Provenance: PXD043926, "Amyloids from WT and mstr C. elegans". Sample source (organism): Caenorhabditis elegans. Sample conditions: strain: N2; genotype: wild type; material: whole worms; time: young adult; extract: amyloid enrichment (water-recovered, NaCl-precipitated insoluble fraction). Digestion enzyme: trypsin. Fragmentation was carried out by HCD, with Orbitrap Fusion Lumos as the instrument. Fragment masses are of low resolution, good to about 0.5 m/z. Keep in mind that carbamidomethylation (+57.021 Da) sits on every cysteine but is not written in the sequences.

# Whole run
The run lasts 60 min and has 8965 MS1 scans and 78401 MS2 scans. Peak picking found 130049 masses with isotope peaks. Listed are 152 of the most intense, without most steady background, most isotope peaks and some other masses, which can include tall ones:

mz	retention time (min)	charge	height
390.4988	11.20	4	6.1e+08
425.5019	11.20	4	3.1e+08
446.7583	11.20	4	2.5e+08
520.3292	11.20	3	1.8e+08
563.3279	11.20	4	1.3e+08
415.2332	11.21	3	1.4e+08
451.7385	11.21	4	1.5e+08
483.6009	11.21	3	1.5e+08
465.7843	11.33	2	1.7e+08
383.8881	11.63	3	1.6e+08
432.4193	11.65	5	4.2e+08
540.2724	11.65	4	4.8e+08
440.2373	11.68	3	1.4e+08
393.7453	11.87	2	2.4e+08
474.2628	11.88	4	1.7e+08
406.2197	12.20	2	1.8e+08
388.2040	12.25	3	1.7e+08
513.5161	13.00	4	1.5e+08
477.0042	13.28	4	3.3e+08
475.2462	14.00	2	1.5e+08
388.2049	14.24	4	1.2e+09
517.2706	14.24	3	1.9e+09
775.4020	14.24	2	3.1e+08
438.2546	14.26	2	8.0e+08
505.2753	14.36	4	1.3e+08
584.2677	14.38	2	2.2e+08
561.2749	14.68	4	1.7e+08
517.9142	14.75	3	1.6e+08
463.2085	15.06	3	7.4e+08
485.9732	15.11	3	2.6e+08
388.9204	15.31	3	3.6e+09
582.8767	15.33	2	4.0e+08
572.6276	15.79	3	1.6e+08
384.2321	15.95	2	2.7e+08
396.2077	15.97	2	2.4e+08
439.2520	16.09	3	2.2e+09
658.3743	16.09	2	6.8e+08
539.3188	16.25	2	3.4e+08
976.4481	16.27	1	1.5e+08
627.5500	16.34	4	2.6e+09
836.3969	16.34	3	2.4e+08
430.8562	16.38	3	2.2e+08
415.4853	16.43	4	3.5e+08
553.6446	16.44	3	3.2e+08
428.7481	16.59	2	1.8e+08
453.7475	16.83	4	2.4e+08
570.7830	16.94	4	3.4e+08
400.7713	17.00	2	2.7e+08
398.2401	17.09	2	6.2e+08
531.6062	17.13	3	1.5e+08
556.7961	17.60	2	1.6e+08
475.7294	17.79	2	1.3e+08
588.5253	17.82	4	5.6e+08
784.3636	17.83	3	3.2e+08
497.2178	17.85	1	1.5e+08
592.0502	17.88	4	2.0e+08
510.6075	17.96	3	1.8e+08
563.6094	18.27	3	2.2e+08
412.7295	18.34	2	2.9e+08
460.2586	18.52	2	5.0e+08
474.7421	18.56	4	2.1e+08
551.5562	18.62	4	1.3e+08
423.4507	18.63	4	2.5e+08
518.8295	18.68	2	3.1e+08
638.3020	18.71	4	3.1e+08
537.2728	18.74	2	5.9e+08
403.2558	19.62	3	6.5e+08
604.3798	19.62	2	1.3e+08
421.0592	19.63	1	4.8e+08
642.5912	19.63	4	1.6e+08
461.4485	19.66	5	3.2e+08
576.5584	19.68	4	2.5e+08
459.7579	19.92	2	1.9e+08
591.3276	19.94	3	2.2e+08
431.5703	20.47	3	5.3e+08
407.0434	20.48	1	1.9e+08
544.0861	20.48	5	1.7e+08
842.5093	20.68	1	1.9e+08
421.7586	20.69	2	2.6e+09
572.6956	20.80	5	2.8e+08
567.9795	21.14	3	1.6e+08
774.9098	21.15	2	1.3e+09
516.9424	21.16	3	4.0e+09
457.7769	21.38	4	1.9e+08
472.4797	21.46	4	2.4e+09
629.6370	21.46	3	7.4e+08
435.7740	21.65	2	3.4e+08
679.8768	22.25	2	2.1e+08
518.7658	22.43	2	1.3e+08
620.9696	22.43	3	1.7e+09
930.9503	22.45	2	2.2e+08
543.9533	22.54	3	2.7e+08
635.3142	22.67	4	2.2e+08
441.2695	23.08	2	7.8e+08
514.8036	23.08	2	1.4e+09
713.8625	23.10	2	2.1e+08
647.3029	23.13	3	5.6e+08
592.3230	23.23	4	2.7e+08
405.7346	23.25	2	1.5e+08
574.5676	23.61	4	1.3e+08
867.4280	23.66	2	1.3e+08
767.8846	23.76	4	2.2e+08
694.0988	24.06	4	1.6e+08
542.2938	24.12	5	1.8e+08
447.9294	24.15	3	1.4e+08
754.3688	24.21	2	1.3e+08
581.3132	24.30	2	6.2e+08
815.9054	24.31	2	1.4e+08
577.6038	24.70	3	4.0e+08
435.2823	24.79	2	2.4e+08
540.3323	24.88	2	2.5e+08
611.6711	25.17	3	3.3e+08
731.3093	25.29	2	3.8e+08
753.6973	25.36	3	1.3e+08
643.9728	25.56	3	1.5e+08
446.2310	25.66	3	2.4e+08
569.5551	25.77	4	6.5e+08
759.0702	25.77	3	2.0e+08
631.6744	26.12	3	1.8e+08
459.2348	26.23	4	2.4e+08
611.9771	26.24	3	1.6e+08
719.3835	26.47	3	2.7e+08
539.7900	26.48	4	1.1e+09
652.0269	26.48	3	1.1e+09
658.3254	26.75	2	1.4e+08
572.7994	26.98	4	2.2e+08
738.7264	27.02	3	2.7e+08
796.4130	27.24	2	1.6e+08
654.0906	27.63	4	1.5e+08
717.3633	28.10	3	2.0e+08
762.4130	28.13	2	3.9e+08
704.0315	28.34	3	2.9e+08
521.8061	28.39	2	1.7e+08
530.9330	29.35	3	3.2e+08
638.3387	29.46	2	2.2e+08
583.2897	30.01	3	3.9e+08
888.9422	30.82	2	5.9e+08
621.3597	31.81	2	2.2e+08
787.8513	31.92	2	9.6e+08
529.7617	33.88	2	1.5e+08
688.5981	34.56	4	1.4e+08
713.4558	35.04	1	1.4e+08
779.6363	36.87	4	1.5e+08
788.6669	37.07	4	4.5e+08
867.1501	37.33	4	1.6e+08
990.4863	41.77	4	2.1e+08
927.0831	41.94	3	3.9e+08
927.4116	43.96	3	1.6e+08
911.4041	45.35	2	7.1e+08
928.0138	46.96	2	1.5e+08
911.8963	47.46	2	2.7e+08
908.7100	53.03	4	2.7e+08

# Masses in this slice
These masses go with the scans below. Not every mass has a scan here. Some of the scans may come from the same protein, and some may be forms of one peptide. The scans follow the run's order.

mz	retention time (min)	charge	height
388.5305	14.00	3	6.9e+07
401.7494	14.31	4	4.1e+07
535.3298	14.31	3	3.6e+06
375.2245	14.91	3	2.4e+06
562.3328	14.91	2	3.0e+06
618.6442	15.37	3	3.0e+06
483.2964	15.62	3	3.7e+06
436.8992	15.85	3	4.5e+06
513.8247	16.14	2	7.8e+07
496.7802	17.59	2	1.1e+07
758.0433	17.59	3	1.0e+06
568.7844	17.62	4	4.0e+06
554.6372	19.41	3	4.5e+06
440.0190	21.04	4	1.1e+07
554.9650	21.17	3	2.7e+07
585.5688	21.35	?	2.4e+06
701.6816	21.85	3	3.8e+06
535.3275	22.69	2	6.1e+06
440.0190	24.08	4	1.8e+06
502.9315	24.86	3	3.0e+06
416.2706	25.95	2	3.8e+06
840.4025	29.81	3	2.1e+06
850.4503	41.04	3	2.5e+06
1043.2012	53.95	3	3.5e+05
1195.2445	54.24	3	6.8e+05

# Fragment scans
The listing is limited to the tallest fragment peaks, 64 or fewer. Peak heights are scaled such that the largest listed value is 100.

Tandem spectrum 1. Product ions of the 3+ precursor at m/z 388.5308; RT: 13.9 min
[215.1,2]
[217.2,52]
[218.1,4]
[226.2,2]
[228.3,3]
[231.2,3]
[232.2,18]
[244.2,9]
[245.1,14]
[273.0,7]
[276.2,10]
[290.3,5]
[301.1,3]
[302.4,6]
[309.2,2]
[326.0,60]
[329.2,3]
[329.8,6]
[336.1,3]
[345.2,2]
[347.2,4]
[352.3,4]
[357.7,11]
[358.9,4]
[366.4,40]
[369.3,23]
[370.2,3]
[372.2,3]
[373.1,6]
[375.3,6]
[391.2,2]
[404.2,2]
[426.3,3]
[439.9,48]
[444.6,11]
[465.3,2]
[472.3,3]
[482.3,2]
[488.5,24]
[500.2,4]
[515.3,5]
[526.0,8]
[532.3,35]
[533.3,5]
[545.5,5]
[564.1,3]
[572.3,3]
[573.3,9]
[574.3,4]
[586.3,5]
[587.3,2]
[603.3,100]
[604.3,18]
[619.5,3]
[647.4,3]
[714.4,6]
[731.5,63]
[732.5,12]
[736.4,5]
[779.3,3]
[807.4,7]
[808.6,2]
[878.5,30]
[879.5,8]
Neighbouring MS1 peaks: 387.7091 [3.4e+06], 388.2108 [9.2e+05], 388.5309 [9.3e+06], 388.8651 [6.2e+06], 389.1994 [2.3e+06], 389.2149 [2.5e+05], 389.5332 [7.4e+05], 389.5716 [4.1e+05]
Peptide call: GMPFKAYHGR
Conf.: 0.98
From: Large ribosomal subunit protein eL21 (rpl-21, P34334)
Marked peaks: 232.2 [y2], 369.3 [y3], 532.3 [y4], 603.3 [y5], 302.4 [y5^2], 731.5 [y6], 366.4 [y6^2], 878.5 [y7], 439.9 [y7^2], 488.5 [y8^2], 326.0 [y8^3], 217.2 [b4^2], 370.2 [y3 iso1], 533.3 [y4 iso1], 604.3 [y5 iso1], 732.5 [y6 iso1], 879.5 [y7 iso1]

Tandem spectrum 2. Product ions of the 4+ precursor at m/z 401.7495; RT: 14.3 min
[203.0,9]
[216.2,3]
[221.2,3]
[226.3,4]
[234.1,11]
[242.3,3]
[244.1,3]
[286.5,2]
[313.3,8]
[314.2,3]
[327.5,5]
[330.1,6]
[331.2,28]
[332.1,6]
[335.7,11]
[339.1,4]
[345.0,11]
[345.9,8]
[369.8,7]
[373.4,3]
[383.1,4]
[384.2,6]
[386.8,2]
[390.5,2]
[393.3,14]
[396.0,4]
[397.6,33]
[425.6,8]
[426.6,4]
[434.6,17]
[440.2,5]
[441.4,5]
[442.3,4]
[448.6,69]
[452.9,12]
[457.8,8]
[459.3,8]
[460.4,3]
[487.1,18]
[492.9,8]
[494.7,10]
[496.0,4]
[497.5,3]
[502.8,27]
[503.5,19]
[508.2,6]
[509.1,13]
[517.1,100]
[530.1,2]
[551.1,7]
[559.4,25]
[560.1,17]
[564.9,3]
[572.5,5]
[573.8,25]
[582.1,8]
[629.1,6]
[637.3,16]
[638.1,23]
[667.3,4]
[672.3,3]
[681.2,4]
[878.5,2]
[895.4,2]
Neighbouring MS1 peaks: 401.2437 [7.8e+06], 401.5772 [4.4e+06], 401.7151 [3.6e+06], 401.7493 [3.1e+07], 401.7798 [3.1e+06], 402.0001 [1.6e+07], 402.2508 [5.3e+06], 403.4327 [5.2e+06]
Peptide call: RINIRIEHIKPSK
Conf.: 0.99
From: Large ribosomal subunit protein eL21 (rpl-21, P34334)
Marked peaks: 234.1 [y2], 331.2 [y3], 459.3 [y4], 572.5 [y5], 384.2 [b3], 895.4 [b7], 448.6 [b7^2], 517.1 [b8^2], 345.0 [b8^3], 573.8 [b9^2], 637.3 [b10^2], 457.8 [b11^3], 242.3 [a2], 397.6 [precursor-H2O^4], 460.4 [y4 iso1]

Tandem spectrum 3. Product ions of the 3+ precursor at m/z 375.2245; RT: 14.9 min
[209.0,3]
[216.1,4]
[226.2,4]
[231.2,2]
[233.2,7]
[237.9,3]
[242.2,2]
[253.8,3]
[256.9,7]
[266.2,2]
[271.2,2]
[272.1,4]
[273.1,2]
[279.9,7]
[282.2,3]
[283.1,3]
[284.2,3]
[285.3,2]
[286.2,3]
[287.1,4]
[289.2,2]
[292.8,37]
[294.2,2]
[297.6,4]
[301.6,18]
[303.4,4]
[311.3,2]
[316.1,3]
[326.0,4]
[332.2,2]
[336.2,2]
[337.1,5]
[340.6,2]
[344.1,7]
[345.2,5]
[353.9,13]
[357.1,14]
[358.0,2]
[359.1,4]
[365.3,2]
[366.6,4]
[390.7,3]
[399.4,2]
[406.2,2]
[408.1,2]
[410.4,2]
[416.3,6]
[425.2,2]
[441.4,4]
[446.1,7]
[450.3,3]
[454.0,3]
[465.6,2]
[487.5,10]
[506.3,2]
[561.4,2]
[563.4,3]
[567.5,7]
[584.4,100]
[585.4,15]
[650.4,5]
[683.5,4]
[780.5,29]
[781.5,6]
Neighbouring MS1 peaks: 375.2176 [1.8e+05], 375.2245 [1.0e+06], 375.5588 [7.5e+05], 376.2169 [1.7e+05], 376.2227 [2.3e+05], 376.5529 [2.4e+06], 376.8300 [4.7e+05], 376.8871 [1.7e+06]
Peptide call: SAGQPVPALKR
Conf.: 0.99
From: Large ribosomal subunit protein eL21 (rpl-21, P34334)
Marked peaks: 416.3 [y3], 487.5 [y4], 584.4 [y5], 292.8 [y5^2], 683.5 [y6], 780.5 [y7], 216.1 [b3], 344.1 [b4], 286.2 [y2-NH3], 585.4 [y5 iso1], 781.5 [y7 iso1]

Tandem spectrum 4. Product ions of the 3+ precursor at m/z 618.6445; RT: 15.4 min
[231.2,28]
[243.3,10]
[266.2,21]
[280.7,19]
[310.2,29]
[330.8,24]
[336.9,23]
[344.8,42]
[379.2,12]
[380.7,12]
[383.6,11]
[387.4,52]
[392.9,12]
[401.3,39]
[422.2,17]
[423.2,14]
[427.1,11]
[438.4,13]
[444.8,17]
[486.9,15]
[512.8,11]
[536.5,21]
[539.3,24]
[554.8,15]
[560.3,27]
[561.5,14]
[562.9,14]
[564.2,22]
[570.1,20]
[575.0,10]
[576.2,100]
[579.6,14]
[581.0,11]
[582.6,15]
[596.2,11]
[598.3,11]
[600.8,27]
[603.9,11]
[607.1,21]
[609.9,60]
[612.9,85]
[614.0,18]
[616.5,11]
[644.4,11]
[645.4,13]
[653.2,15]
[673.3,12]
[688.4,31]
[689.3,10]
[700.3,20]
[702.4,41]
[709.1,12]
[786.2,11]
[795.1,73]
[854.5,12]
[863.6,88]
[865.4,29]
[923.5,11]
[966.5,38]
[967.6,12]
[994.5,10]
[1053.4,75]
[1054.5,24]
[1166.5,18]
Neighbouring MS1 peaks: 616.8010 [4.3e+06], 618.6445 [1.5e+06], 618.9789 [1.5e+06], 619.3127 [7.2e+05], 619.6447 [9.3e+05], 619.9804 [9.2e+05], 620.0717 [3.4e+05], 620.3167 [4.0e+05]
Peptide call: KHGVEHLSTYYTQYK
Conf.: 0.99
From: Large ribosomal subunit protein eL21 (rpl-21, P34334)
Marked peaks: 310.2 [y2], 438.4 [y3], 539.3 [y4], 702.4 [y5], 865.4 [y6], 966.5 [y7], 1053.4 [y8], 1166.5 [y9], 795.1 [y13^2], 863.6 [y14^2], 576.2 [y14^3], 266.2 [b2], 422.2 [b4], 688.4 [b6], 344.8 [b6^2], 401.3 [b7^2], 444.8 [b8^2], 709.1 [b12^2], 854.5 [b14^2 or y14-H2O^2], 612.9 [precursor-H2O^3], 689.3 [b6 iso1], 967.6 [y7 iso1], 1054.5 [y8 iso1]

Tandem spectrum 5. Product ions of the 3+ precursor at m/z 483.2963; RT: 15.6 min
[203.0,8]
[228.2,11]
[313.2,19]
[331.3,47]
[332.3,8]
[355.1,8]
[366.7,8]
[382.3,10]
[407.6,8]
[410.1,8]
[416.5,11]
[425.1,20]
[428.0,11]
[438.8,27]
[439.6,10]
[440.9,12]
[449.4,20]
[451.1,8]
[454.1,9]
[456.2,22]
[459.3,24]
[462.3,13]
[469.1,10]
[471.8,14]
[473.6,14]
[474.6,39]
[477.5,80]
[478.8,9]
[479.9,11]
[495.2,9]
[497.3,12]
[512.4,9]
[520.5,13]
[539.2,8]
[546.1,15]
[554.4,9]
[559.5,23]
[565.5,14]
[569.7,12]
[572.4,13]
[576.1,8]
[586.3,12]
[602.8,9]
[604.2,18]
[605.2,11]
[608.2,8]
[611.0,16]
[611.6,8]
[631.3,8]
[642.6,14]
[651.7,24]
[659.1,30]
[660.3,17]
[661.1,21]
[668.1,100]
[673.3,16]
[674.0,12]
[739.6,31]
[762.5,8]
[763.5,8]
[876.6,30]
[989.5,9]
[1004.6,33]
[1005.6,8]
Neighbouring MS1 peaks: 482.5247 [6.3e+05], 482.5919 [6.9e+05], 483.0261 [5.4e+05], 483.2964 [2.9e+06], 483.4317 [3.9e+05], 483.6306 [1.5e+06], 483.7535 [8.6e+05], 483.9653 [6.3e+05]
Against scan 2, the neutral mass is about 156.10 Da lighter. Shared peaks include scan 2's y3, y4 and y5. Shifted by that mass, divided by the ion's charge: that scan's b3 to 228.2 (b2 here), b7 to 739.6 (b6 here), b8^2 to 438.8 (b7^2 here), b9^2 to 495.2 (b8^2 here), b10^2 to 559.5 (b9^2 here).
Peptide call: INIRIEHIKPSK
Conf.: 0.99
From: Large ribosomal subunit protein eL21 (rpl-21, P34334)
Marked peaks: 331.3 [y3], 459.3 [y4], 572.4 [y5], 611.0 [y10^2], 668.1 [y11^2], 228.2 [b2], 497.3 [b4], 739.6 [b6], 876.6 [b7], 438.8 [b7^2], 989.5 [b8], 495.2 [b8^2], 559.5 [b9^2], 608.2 [b10^2], 651.7 [b11^2], 659.1 [y11-H2O^2], 313.2 [y3-H2O or a3], 554.4 [y9^2 or y5-H2O], 477.5 [precursor-H2O^3]

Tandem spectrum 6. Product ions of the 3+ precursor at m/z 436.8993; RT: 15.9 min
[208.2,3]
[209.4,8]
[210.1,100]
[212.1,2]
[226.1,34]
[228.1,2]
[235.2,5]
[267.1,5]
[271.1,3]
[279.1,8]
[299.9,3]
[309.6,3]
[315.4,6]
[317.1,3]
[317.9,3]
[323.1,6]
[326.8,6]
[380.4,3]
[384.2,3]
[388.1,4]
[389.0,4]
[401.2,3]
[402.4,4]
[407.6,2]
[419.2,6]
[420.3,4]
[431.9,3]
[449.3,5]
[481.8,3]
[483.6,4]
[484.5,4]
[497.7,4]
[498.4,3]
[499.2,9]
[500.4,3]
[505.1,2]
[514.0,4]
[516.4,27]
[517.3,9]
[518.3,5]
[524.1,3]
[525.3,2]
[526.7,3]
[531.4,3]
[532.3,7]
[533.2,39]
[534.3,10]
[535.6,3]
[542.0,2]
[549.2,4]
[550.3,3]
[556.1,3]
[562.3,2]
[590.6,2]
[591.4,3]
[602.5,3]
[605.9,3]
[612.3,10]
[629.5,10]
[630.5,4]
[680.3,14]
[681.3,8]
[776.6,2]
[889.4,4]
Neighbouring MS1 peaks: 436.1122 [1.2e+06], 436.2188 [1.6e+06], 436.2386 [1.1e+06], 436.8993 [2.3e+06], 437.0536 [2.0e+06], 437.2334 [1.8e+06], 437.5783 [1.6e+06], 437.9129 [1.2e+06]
Peptide call: CRTDFLNRVK
Conf.: 0.95
From: Large ribosomal subunit protein eL21 (rpl-21, P34334)
Marked peaks: 402.4 [y3], 516.4 [y4], 629.5 [y5], 776.6 [y6], 317.1 [b2], 210.1 [b3^2], 533.2 [b4], 680.3 [b5], 499.2 [y4-NH3], 612.3 [y5-NH3], 517.3 [y4 iso1], 534.3 [b4 iso1], 630.5 [y5 iso1], 681.3 [b5 iso1]

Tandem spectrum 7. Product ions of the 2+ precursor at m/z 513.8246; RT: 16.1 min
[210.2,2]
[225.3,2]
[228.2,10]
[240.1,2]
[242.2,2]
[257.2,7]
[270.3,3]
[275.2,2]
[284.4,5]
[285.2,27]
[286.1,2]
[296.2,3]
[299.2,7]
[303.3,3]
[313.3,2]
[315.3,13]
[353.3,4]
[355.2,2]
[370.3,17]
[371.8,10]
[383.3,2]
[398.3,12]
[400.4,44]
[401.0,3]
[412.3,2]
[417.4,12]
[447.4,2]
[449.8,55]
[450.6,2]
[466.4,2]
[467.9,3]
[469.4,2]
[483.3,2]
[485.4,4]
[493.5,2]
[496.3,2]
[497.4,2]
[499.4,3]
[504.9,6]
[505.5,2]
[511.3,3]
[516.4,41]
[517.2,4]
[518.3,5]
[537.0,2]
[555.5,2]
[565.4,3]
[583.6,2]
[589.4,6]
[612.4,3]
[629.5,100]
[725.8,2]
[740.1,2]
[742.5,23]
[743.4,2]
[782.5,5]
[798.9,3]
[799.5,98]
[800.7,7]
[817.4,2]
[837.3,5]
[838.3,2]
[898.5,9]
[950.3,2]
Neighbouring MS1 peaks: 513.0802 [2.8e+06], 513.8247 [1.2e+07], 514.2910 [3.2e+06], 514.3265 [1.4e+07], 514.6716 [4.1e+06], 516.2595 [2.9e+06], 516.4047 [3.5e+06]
Peptide call: GAVGIIVNKR
Conf.: 0.99
From: Large ribosomal subunit protein eL21 (rpl-21, P34334)
Marked peaks: 303.3 [y2], 417.4 [y3], 516.4 [y4], 629.5 [y5], 315.3 [y5^2], 742.5 [y6], 371.8 [y6^2], 799.5 [y7], 400.4 [y7^2], 898.5 [y8], 449.8 [y8^2], 485.4 [y9^2], 228.2 [b3], 285.2 [b4], 398.3 [b5], 511.3 [b6], 499.4 [y4-NH3], 612.4 [y5-NH3], 782.5 [y7-NH3], 210.2 [b3-H2O], 257.2 [a4], 370.3 [a5], 483.3 [a6], 504.9 [precursor-H2O^2], 517.2 [y4 iso1], 743.4 [y6 iso1], 800.7 [y7 iso1]

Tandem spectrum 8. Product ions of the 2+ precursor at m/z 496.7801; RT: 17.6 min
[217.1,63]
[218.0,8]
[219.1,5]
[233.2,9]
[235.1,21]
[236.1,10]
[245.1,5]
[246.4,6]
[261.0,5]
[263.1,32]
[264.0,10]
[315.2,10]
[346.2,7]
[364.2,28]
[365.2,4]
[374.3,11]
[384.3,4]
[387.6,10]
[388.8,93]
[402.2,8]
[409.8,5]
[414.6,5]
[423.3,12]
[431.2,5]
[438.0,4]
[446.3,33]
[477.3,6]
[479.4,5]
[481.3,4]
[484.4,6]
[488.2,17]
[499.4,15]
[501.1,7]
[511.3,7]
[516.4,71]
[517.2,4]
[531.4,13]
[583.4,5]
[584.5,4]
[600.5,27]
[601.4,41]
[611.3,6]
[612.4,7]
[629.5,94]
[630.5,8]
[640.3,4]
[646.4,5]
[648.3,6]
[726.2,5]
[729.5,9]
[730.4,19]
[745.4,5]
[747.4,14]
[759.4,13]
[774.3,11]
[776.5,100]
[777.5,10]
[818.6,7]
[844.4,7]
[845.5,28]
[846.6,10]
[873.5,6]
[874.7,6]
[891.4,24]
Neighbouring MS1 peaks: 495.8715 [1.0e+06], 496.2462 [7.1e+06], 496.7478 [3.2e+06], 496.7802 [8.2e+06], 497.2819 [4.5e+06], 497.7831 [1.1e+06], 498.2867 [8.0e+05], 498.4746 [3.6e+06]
Against scan 6, this peptide measures about 316.13 Da lighter. Recurring here: that scan's y3, y4, y5 and y6. Moved by the same mass: scan 6's b4 to 217.1 (b2 here), b5 to 364.2 (b3 here).
Peptide call: TDFLNRVK
Conf.: 0.99
From: Large ribosomal subunit protein eL21 (rpl-21, P34334)
Marked peaks: 246.4 [y2], 402.2 [y3], 516.4 [y4], 629.5 [y5], 315.2 [y5^2], 776.5 [y6], 388.8 [y6^2], 891.4 [y7], 446.3 [y7^2], 217.1 [b2], 364.2 [b3], 477.3 [b4], 747.4 [b6], 374.3 [b6^2], 384.3 [y3-H2O], 499.4 [y4-NH3], 612.4 [y5-NH3], 873.5 [y7-H2O], 346.2 [b3-H2O], 729.5 [b6-H2O], 730.4 [b6-NH3], 365.2 [b3 iso1], 517.2 [y4 iso1], 630.5 [y5 iso1], 777.5 [y6 iso1]

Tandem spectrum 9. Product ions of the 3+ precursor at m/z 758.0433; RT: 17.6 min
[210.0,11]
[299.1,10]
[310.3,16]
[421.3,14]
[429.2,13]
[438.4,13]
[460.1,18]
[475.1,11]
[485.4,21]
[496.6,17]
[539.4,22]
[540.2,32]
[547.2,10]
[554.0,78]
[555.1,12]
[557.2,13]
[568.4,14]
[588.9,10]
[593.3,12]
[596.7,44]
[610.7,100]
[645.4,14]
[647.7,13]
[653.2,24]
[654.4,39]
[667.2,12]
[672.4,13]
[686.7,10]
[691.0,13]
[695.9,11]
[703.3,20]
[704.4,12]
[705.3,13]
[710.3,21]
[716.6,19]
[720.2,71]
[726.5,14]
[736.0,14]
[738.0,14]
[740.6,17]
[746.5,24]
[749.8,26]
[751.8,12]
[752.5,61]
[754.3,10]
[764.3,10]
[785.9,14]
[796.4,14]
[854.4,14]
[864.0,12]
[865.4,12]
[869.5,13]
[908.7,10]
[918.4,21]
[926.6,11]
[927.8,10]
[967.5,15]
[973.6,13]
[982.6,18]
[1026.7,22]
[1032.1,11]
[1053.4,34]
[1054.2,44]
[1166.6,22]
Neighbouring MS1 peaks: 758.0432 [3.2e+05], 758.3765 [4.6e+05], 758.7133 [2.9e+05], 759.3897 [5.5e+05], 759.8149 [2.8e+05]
Against scan 4, this peptide measures about 418.20 Da heavier. Shared peaks include that scan's y2, y3, y4, y6, y8 and y9. Moved by the same mass, divided by the ion's charge: that scan's b6^2 to 554.0 (b9^2 here), b7^2 to 610.7 (b10^2 here).
Peptide call: DFRKHGVEHLSTYYTQYK
Conf.: 0.98
From: Large ribosomal subunit protein eL21 (rpl-21, P34334)
Marked peaks: 310.3 [y2], 438.4 [y3], 539.4 [y4], 865.4 [y6], 1053.4 [y8], 1166.6 [y9], 720.2 [y17^3], 547.2 [b4], 485.4 [b8^2], 554.0 [b9^2], 610.7 [b10^2], 785.9 [b13^2 or y13-H2O^2], 752.5 [precursor-H2O^3]

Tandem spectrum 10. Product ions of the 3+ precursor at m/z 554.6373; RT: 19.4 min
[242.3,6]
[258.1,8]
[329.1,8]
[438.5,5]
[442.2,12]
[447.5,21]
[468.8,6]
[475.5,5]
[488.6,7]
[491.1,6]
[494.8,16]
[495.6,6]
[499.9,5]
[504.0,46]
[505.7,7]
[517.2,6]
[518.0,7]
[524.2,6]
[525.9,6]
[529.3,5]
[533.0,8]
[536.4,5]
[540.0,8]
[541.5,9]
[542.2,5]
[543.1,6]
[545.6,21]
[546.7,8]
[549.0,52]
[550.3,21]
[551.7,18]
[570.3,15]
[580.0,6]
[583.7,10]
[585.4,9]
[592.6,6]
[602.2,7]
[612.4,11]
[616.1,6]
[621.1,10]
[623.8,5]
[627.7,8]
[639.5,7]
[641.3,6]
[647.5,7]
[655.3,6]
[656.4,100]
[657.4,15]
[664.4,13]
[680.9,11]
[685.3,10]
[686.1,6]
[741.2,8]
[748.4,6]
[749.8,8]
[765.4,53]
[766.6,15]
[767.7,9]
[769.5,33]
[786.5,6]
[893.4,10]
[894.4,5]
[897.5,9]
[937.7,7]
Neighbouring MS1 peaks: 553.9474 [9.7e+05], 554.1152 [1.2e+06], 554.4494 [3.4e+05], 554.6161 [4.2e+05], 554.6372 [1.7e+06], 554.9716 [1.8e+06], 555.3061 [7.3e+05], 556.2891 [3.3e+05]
Peptide call: RGDLVDIKTNGAFQK
Conf.: 0.99
From: Large ribosomal subunit protein eL21 (rpl-21, P34334)
Marked peaks: 664.4 [y6], 765.4 [y7], 893.4 [y8], 447.5 [y8^2], 504.0 [y9^2], 329.1 [b3], 442.2 [b4], 541.5 [b5], 656.4 [b6], 769.5 [b7], 897.5 [b8], 499.9 [b9^2], 585.4 [b11^2], 621.1 [b12^2], 258.1 [y2-NH3], 549.0 [precursor-H2O^3], 657.4 [b6 iso1], 766.6 [y7 iso1], 894.4 [y8 iso1]

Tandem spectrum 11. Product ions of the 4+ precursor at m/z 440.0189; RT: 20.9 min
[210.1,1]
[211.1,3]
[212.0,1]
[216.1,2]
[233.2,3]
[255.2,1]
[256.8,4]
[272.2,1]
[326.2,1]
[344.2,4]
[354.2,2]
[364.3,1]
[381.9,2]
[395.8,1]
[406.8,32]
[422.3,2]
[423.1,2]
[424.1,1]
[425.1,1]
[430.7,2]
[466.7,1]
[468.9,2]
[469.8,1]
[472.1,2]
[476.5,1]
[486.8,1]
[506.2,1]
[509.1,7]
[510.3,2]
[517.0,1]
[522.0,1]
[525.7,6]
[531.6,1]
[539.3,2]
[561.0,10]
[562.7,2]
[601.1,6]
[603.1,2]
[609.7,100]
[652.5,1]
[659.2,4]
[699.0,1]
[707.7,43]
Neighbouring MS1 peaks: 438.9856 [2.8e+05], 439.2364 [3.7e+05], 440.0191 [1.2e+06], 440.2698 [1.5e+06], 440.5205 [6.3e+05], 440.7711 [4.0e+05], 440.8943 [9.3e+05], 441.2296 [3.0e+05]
Peptide call: SAGQPVPALKRLPVAPR
Conf.: 0.99
From: Large ribosomal subunit protein eL21 (rpl-21, P34334)
Marked peaks: 468.9 [y8^2], 525.7 [y9^2], 561.0 [y10^2], 609.7 [y11^2], 406.8 [y11^3], 659.2 [y12^2], 707.7 [y13^2], 344.2 [b4]

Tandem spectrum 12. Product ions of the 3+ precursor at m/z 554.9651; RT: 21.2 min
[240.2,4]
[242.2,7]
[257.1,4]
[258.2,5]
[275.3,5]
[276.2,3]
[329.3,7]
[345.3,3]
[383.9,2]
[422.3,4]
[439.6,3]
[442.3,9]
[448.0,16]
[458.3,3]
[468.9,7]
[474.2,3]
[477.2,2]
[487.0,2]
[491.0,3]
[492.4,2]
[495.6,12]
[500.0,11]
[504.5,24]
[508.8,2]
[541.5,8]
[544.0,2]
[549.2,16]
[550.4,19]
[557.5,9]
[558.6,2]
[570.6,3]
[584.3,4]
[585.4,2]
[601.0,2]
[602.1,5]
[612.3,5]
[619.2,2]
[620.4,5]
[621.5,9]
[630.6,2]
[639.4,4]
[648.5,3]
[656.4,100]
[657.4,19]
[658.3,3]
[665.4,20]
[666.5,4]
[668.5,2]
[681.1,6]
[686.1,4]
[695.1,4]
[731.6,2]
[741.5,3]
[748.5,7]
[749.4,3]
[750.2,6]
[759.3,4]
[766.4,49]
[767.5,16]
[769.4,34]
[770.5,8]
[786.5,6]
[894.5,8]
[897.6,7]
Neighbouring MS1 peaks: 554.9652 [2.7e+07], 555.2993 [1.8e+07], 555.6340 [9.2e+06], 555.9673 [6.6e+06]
Against scan 10, this peptide measures about 0.98 Da heavier. Shared peaks include that scan's b4, b5, b6, b7, b8, b9^2, b12^2 and y8^2.
Peptide call: RGDLVDIKTN(+0.98)GAFQK
Conf.: 0.98
From: Large ribosomal subunit protein eL21 (rpl-21, P34334)
Marked peaks: 275.3 [y2], 422.3 [y3], 550.4 [y5], 665.4 [y6], 766.4 [y7], 894.5 [y8], 448.0 [y8^2], 504.5 [y9^2], 329.3 [b3], 442.3 [b4], 541.5 [b5], 656.4 [b6], 769.4 [b7], 897.6 [b8], 500.0 [b9^2], 557.5 [b10^2], 621.5 [b12^2], 695.1 [b13^2], 258.2 [y2-NH3], 639.4 [b6-NH3], 549.2 [precursor-H2O^3], 657.4 [b6 iso1], 666.5 [y6 iso1], 767.5 [y7 iso1], 770.5 [b7 iso1]

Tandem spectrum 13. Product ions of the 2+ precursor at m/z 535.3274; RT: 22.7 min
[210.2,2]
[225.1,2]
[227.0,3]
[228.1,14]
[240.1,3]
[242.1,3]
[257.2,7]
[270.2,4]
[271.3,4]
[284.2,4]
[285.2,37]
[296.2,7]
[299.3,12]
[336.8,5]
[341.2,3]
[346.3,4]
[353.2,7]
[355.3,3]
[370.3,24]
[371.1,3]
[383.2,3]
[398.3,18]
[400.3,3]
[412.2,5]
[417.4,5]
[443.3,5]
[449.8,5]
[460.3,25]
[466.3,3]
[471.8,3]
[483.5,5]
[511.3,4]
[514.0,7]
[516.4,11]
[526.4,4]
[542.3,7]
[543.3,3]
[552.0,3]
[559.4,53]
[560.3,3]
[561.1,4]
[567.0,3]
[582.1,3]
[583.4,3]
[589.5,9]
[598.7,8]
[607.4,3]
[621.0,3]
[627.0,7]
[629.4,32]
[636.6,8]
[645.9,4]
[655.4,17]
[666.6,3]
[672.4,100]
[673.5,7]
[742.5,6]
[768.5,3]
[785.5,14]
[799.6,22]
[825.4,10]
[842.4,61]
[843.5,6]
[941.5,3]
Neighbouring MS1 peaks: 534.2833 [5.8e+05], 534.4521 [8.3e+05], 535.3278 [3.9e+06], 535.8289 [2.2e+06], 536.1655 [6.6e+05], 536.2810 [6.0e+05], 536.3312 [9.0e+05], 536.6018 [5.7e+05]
Compared with scan 7, this peptide measures about 43.01 Da heavier. Recurring here: that scan's b3, b4, b5 and b6. Moved by the same mass: scan 7's y2 to 346.3, y3 to 460.3, y4 to 559.4, y5 to 672.4, y6 to 785.5.
Peptide call: GAVGIIVNK(+43.01)R
Conf.: 0.85
From: Large ribosomal subunit protein eL21 (rpl-21, P34334)
Marked peaks: 346.3 [y2], 460.3 [y3], 559.4 [y4], 672.4 [y5], 785.5 [y6], 842.4 [y7], 941.5 [y8], 228.1 [b3], 285.2 [b4], 398.3 [b5], 511.3 [b6], 443.3 [y3-NH3], 542.3 [y4-NH3], 655.4 [y5-NH3], 768.5 [y6-NH3], 257.2 [a4], 370.3 [a5], 543.3 [y4-NH3 iso1], 560.3 [y4 iso1], 673.5 [y5 iso1], 843.5 [y7 iso1]

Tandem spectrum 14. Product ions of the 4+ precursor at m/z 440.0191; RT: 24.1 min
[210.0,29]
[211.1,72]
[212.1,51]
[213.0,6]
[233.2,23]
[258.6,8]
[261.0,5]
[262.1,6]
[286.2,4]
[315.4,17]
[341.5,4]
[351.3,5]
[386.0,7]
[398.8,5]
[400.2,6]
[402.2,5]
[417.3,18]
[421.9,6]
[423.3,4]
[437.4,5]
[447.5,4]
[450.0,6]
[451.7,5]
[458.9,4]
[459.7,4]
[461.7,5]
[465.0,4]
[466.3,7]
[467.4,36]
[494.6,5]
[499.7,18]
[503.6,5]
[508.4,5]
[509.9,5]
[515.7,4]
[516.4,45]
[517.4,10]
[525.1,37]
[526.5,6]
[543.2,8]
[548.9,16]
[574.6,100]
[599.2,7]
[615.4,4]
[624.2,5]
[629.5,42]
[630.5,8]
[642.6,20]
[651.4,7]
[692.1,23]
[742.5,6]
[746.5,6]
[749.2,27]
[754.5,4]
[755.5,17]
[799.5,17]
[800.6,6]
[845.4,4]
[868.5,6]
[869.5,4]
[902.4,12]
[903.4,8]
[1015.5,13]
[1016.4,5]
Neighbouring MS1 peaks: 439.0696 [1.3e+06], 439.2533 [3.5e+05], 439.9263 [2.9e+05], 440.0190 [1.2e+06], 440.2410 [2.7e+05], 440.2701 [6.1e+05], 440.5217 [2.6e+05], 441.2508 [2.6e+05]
Relative to scan 7, this peptide measures about 730.41 Da heavier. Shared peaks include scan 7's y3, y4, y5, y5^2, y6, y7 and y8^2. Shifted by that mass: that scan's b4 to 1015.5 (b10 here).
Peptide call: IFNVTRGAVGIIVNKR
Conf.: 0.99
From: Large ribosomal subunit protein eL21 (rpl-21, P34334)
Marked peaks: 417.3 [y3], 516.4 [y4], 629.5 [y5], 315.4 [y5^2], 742.5 [y6], 799.5 [y7], 450.0 [y8^2], 642.6 [y12^2], 692.1 [y13^2], 749.2 [y14^2], 548.9 [y15^3], 1015.5 [b10], 508.4 [b10^2], 233.2 [a2], 517.4 [y4 iso1], 630.5 [y5 iso1], 800.6 [y7 iso1], 1016.4 [b10 iso1]

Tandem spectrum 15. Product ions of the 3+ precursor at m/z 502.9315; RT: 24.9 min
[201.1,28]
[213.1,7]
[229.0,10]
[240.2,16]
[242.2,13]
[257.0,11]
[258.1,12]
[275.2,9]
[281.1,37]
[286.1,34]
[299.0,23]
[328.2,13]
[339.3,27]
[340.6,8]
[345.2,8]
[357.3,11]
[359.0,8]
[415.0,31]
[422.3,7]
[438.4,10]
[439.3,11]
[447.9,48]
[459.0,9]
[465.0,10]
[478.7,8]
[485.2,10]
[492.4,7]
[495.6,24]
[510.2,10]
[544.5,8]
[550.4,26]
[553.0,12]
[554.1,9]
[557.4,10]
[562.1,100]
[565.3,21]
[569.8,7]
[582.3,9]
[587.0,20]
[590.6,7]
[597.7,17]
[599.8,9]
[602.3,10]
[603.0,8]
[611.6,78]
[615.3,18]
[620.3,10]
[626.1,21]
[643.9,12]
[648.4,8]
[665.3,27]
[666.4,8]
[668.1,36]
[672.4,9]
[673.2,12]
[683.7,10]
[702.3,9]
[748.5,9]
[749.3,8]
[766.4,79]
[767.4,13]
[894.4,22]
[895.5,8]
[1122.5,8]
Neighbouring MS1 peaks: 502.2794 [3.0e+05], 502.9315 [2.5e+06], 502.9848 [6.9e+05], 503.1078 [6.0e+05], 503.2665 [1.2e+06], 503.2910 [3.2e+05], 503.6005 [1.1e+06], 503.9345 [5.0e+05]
Compared with scan 12, this peptide measures about 156.10 Da lighter. The peaks in common include scan 12's y2, y3, y5, y6, y7, y8 and y8^2. Shifted by that mass: that scan's b4 to 286.1 (b3 here).
Peptide call: GDLVDIKTN(+0.98)GAFQK
Conf.: 0.98
From: Large ribosomal subunit protein eL21 (rpl-21, P34334)
Marked peaks: 275.2 [y2], 422.3 [y3], 550.4 [y5], 665.3 [y6], 766.4 [y7], 894.4 [y8], 447.9 [y8^2], 1122.5 [y10], 562.1 [y10^2], 611.6 [y11^2], 668.1 [y12^2], 286.1 [b3], 553.0 [y10-H2O^2], 258.1 [a3 or y2-NH3], 666.4 [y6 iso1], 767.4 [y7 iso1], 895.5 [y8 iso1]

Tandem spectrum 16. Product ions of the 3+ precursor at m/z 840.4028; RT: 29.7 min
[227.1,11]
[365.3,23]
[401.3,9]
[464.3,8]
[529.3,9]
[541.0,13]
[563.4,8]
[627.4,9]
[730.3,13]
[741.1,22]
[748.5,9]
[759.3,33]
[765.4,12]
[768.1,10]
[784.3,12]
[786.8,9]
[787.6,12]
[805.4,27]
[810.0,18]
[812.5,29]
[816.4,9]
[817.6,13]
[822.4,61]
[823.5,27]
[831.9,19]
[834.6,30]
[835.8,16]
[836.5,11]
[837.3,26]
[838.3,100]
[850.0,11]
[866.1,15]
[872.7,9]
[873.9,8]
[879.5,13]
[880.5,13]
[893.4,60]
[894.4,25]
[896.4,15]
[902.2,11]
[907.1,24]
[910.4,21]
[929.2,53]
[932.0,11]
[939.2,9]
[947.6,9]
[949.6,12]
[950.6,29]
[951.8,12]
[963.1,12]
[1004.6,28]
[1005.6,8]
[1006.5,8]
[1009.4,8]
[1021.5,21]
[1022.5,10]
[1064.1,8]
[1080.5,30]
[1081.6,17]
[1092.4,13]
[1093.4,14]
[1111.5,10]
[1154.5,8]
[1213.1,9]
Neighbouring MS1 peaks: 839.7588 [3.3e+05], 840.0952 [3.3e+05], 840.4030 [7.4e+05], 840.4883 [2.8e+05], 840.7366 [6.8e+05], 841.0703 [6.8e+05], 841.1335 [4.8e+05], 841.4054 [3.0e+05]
Peptide call: LISGEHMGALAMSEAQAGSDVVSMK
Conf.: 0.99
From: Isovaleryl-CoA dehydrogenase, mitochondrial (ivd-1, G5EEH6)
Marked peaks: 365.3 [y3], 464.3 [y4], 563.4 [y5], 765.4 [y7], 822.4 [y8], 893.4 [y9], 1021.5 [y10], 1092.4 [y11], 812.5 [y16^2], 896.4 [b9], 1080.5 [b11], 541.0 [b11^2], 834.6 [precursor-H2O^3], 823.5 [y8 iso1], 894.4 [y9 iso1], 1022.5 [y10 iso1], 1081.6 [b11 iso1]

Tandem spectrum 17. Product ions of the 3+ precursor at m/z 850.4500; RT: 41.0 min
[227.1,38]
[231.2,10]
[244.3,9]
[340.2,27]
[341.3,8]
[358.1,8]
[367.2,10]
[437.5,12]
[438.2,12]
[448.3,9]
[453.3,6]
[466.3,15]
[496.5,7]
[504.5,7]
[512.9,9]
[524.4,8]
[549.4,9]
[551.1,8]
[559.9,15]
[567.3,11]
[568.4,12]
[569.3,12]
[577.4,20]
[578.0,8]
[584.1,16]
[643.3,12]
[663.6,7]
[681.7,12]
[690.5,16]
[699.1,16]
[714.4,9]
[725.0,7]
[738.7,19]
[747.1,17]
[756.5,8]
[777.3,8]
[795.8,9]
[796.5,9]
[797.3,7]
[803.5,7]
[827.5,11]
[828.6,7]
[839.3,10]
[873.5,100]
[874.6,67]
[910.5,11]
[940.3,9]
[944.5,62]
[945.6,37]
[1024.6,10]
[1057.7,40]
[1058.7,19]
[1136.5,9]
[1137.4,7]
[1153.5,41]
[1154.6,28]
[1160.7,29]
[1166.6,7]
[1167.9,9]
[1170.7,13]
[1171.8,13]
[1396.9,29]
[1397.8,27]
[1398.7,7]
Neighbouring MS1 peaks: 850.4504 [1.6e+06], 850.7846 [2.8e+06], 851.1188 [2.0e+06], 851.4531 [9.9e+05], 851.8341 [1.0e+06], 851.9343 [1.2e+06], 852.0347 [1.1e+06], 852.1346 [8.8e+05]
Peptide call: GAHTVTTQNNEPELLAPLRFEIV
Conf.: 0.99
From: Large ribosomal subunit protein eL21 (rpl-21, P34334)
Marked peaks: 231.2 [y2], 663.6 [y5], 873.5 [y7], 437.5 [y7^2], 944.5 [y8], 1057.7 [y9], 1170.7 [y10], 1396.9 [y12], 699.1 [y12^2], 367.2 [b4], 466.3 [b5], 567.3 [b6], 796.5 [b8], 910.5 [b9], 1024.6 [b10], 512.9 [b10^2], 1153.5 [b11], 577.4 [b11^2], 690.5 [b13^2], 747.1 [b14^2], 803.5 [b15^2], 839.3 [b16^2], 448.3 [b5-H2O], 549.4 [b6-H2O], 568.4 [b11-H2O^2], 438.2 [a5], 874.6 [y7 iso1], 945.6 [y8 iso1], 1058.7 [y9 iso1], 1154.6 [b11 iso1], 1397.8 [y12 iso1]

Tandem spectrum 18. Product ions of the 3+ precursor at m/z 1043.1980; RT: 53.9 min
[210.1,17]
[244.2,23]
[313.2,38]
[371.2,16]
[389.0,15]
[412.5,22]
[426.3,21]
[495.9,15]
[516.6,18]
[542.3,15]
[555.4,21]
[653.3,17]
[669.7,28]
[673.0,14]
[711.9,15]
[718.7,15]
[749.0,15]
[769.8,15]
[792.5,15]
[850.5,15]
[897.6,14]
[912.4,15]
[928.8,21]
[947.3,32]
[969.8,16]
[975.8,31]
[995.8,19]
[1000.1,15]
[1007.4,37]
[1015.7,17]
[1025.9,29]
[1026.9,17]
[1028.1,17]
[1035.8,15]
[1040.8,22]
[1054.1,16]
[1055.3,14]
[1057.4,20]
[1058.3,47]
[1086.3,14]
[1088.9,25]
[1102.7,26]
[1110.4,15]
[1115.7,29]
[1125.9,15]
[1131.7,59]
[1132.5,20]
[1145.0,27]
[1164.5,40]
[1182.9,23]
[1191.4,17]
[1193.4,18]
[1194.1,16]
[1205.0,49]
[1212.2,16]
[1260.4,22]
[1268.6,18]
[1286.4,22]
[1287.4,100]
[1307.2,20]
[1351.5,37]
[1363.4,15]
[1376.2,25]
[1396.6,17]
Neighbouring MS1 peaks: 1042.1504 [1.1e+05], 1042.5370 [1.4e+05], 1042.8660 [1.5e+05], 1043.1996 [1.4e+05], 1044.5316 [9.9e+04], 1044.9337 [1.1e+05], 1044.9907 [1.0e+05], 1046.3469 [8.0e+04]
Peptide call: ALQLEYFFTSGEDEVKAWTIQ(+0.98)VGTPAPK selected as M+1
Conf.: 0.70
Competing matches: ALQLEYFFTSGEDEVKAWTIQVGTPAPK selected as M+2, probability 0.10
From: Obg-like ATPase 1 (ola-1, P91917), if the peptide is right
Marked peaks (top candidate): 244.2 [y2], 749.0 [y14^2], 1007.4 [y19^2], 1131.7 [y21^2], 1205.0 [y22^2], 1351.5 [y24^2], 313.2 [b3], 426.3 [b4], 555.4 [b5], 1058.3 [y20^2 or b18^2]

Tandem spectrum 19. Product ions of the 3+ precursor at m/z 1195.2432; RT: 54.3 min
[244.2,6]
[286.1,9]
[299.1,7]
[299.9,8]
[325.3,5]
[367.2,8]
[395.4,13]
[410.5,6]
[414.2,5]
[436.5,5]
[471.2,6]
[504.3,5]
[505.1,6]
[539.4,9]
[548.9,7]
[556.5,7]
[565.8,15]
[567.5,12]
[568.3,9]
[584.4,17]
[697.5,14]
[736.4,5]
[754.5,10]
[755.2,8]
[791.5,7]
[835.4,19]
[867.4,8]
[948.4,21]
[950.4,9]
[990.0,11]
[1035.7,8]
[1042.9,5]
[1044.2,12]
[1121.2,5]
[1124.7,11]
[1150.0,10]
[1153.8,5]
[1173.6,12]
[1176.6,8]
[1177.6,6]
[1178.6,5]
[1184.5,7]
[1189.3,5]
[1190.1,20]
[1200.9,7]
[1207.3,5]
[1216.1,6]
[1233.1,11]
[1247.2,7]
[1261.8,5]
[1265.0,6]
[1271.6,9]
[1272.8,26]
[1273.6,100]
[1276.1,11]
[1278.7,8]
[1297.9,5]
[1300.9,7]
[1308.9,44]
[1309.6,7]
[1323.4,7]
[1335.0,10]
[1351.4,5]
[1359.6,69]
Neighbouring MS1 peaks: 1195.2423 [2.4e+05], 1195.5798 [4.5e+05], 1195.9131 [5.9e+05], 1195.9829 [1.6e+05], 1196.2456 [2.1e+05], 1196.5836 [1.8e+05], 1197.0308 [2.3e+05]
Peptide call: LGDQGLLGITAPAEYGGSGMNYFSHVIAMEELSR
Conf.: 0.99
From: Isovaleryl-CoA dehydrogenase, mitochondrial (ivd-1, G5EEH6)
Marked peaks: 504.3 [y4], 835.4 [y7], 948.4 [y8], 1271.6 [y11], 791.5 [y13^2], 1042.9 [y19^2], 1124.7 [y20^2], 1273.6 [y23^2], 1308.9 [y24^2], 1359.6 [y25^2], 286.1 [b3], 414.2 [b4], 471.2 [b5], 584.4 [b6], 697.5 [b7], 754.5 [b8], 867.4 [b9], 244.2 [y2-H2O], 736.4 [b8-H2O]

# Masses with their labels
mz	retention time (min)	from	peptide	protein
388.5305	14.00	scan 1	GMPFKAYHGR	rpl-21
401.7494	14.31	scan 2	RINIRIEHIKPSK	rpl-21
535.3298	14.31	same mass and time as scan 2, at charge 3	RINIRIEHIKPSK	rpl-21
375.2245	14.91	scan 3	SAGQPVPALKR	rpl-21
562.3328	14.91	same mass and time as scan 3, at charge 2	SAGQPVPALKR	rpl-21
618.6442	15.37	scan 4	KHGVEHLSTYYTQYK	rpl-21
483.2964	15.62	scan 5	INIRIEHIKPSK	rpl-21
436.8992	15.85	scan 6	CRTDFLNRVK	rpl-21
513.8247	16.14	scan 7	GAVGIIVNKR	rpl-21
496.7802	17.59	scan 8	TDFLNRVK	rpl-21
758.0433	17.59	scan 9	DFRKHGVEHLSTYYTQYK	rpl-21
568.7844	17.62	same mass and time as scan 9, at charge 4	DFRKHGVEHLSTYYTQYK	rpl-21
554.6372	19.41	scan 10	RGDLVDIKTNGAFQK	rpl-21
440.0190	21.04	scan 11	SAGQPVPALKRLPVAPR	rpl-21
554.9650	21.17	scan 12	RGDLVDIKTN(+0.98)GAFQK	rpl-21
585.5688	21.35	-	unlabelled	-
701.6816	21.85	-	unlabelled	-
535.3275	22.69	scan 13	GAVGIIVNK(+43.01)R	rpl-21
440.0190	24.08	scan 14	IFNVTRGAVGIIVNKR	rpl-21
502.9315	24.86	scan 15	GDLVDIKTN(+0.98)GAFQK	rpl-21
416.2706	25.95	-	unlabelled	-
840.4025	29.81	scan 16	LISGEHMGALAMSEAQAGSDVVSMK	ivd-1
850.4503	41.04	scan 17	GAHTVTTQNNEPELLAPLRFEIV	rpl-21
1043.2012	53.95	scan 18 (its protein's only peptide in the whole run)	ALQLEYFFTSGEDEVKAWTIQ(+0.98)VGTPAPK selected as M+1 (uncertain)	ola-1, if the peptide is right (rests on one peptide)
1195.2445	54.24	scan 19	LGDQGLLGITAPAEYGGSGMNYFSHVIAMEELSR	ivd-1

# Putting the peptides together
- Scans 1, 2, 3, 4, 5, 6, 7, 8, 9, 10, 11, 12, 13, 14, 15 and 17: 14 peptides of Large ribosomal subunit protein eL21 (rpl-21, P34334). These scans cover residues 18-60, 64-79, 88-110 and 121-160 of its 161 residues.
- Scans 16 and 19: 2 peptides of Isovaleryl-CoA dehydrogenase, mitochondrial (ivd-1, G5EEH6). These scans cover residues 81-114 and 150-174 of its 419 residues.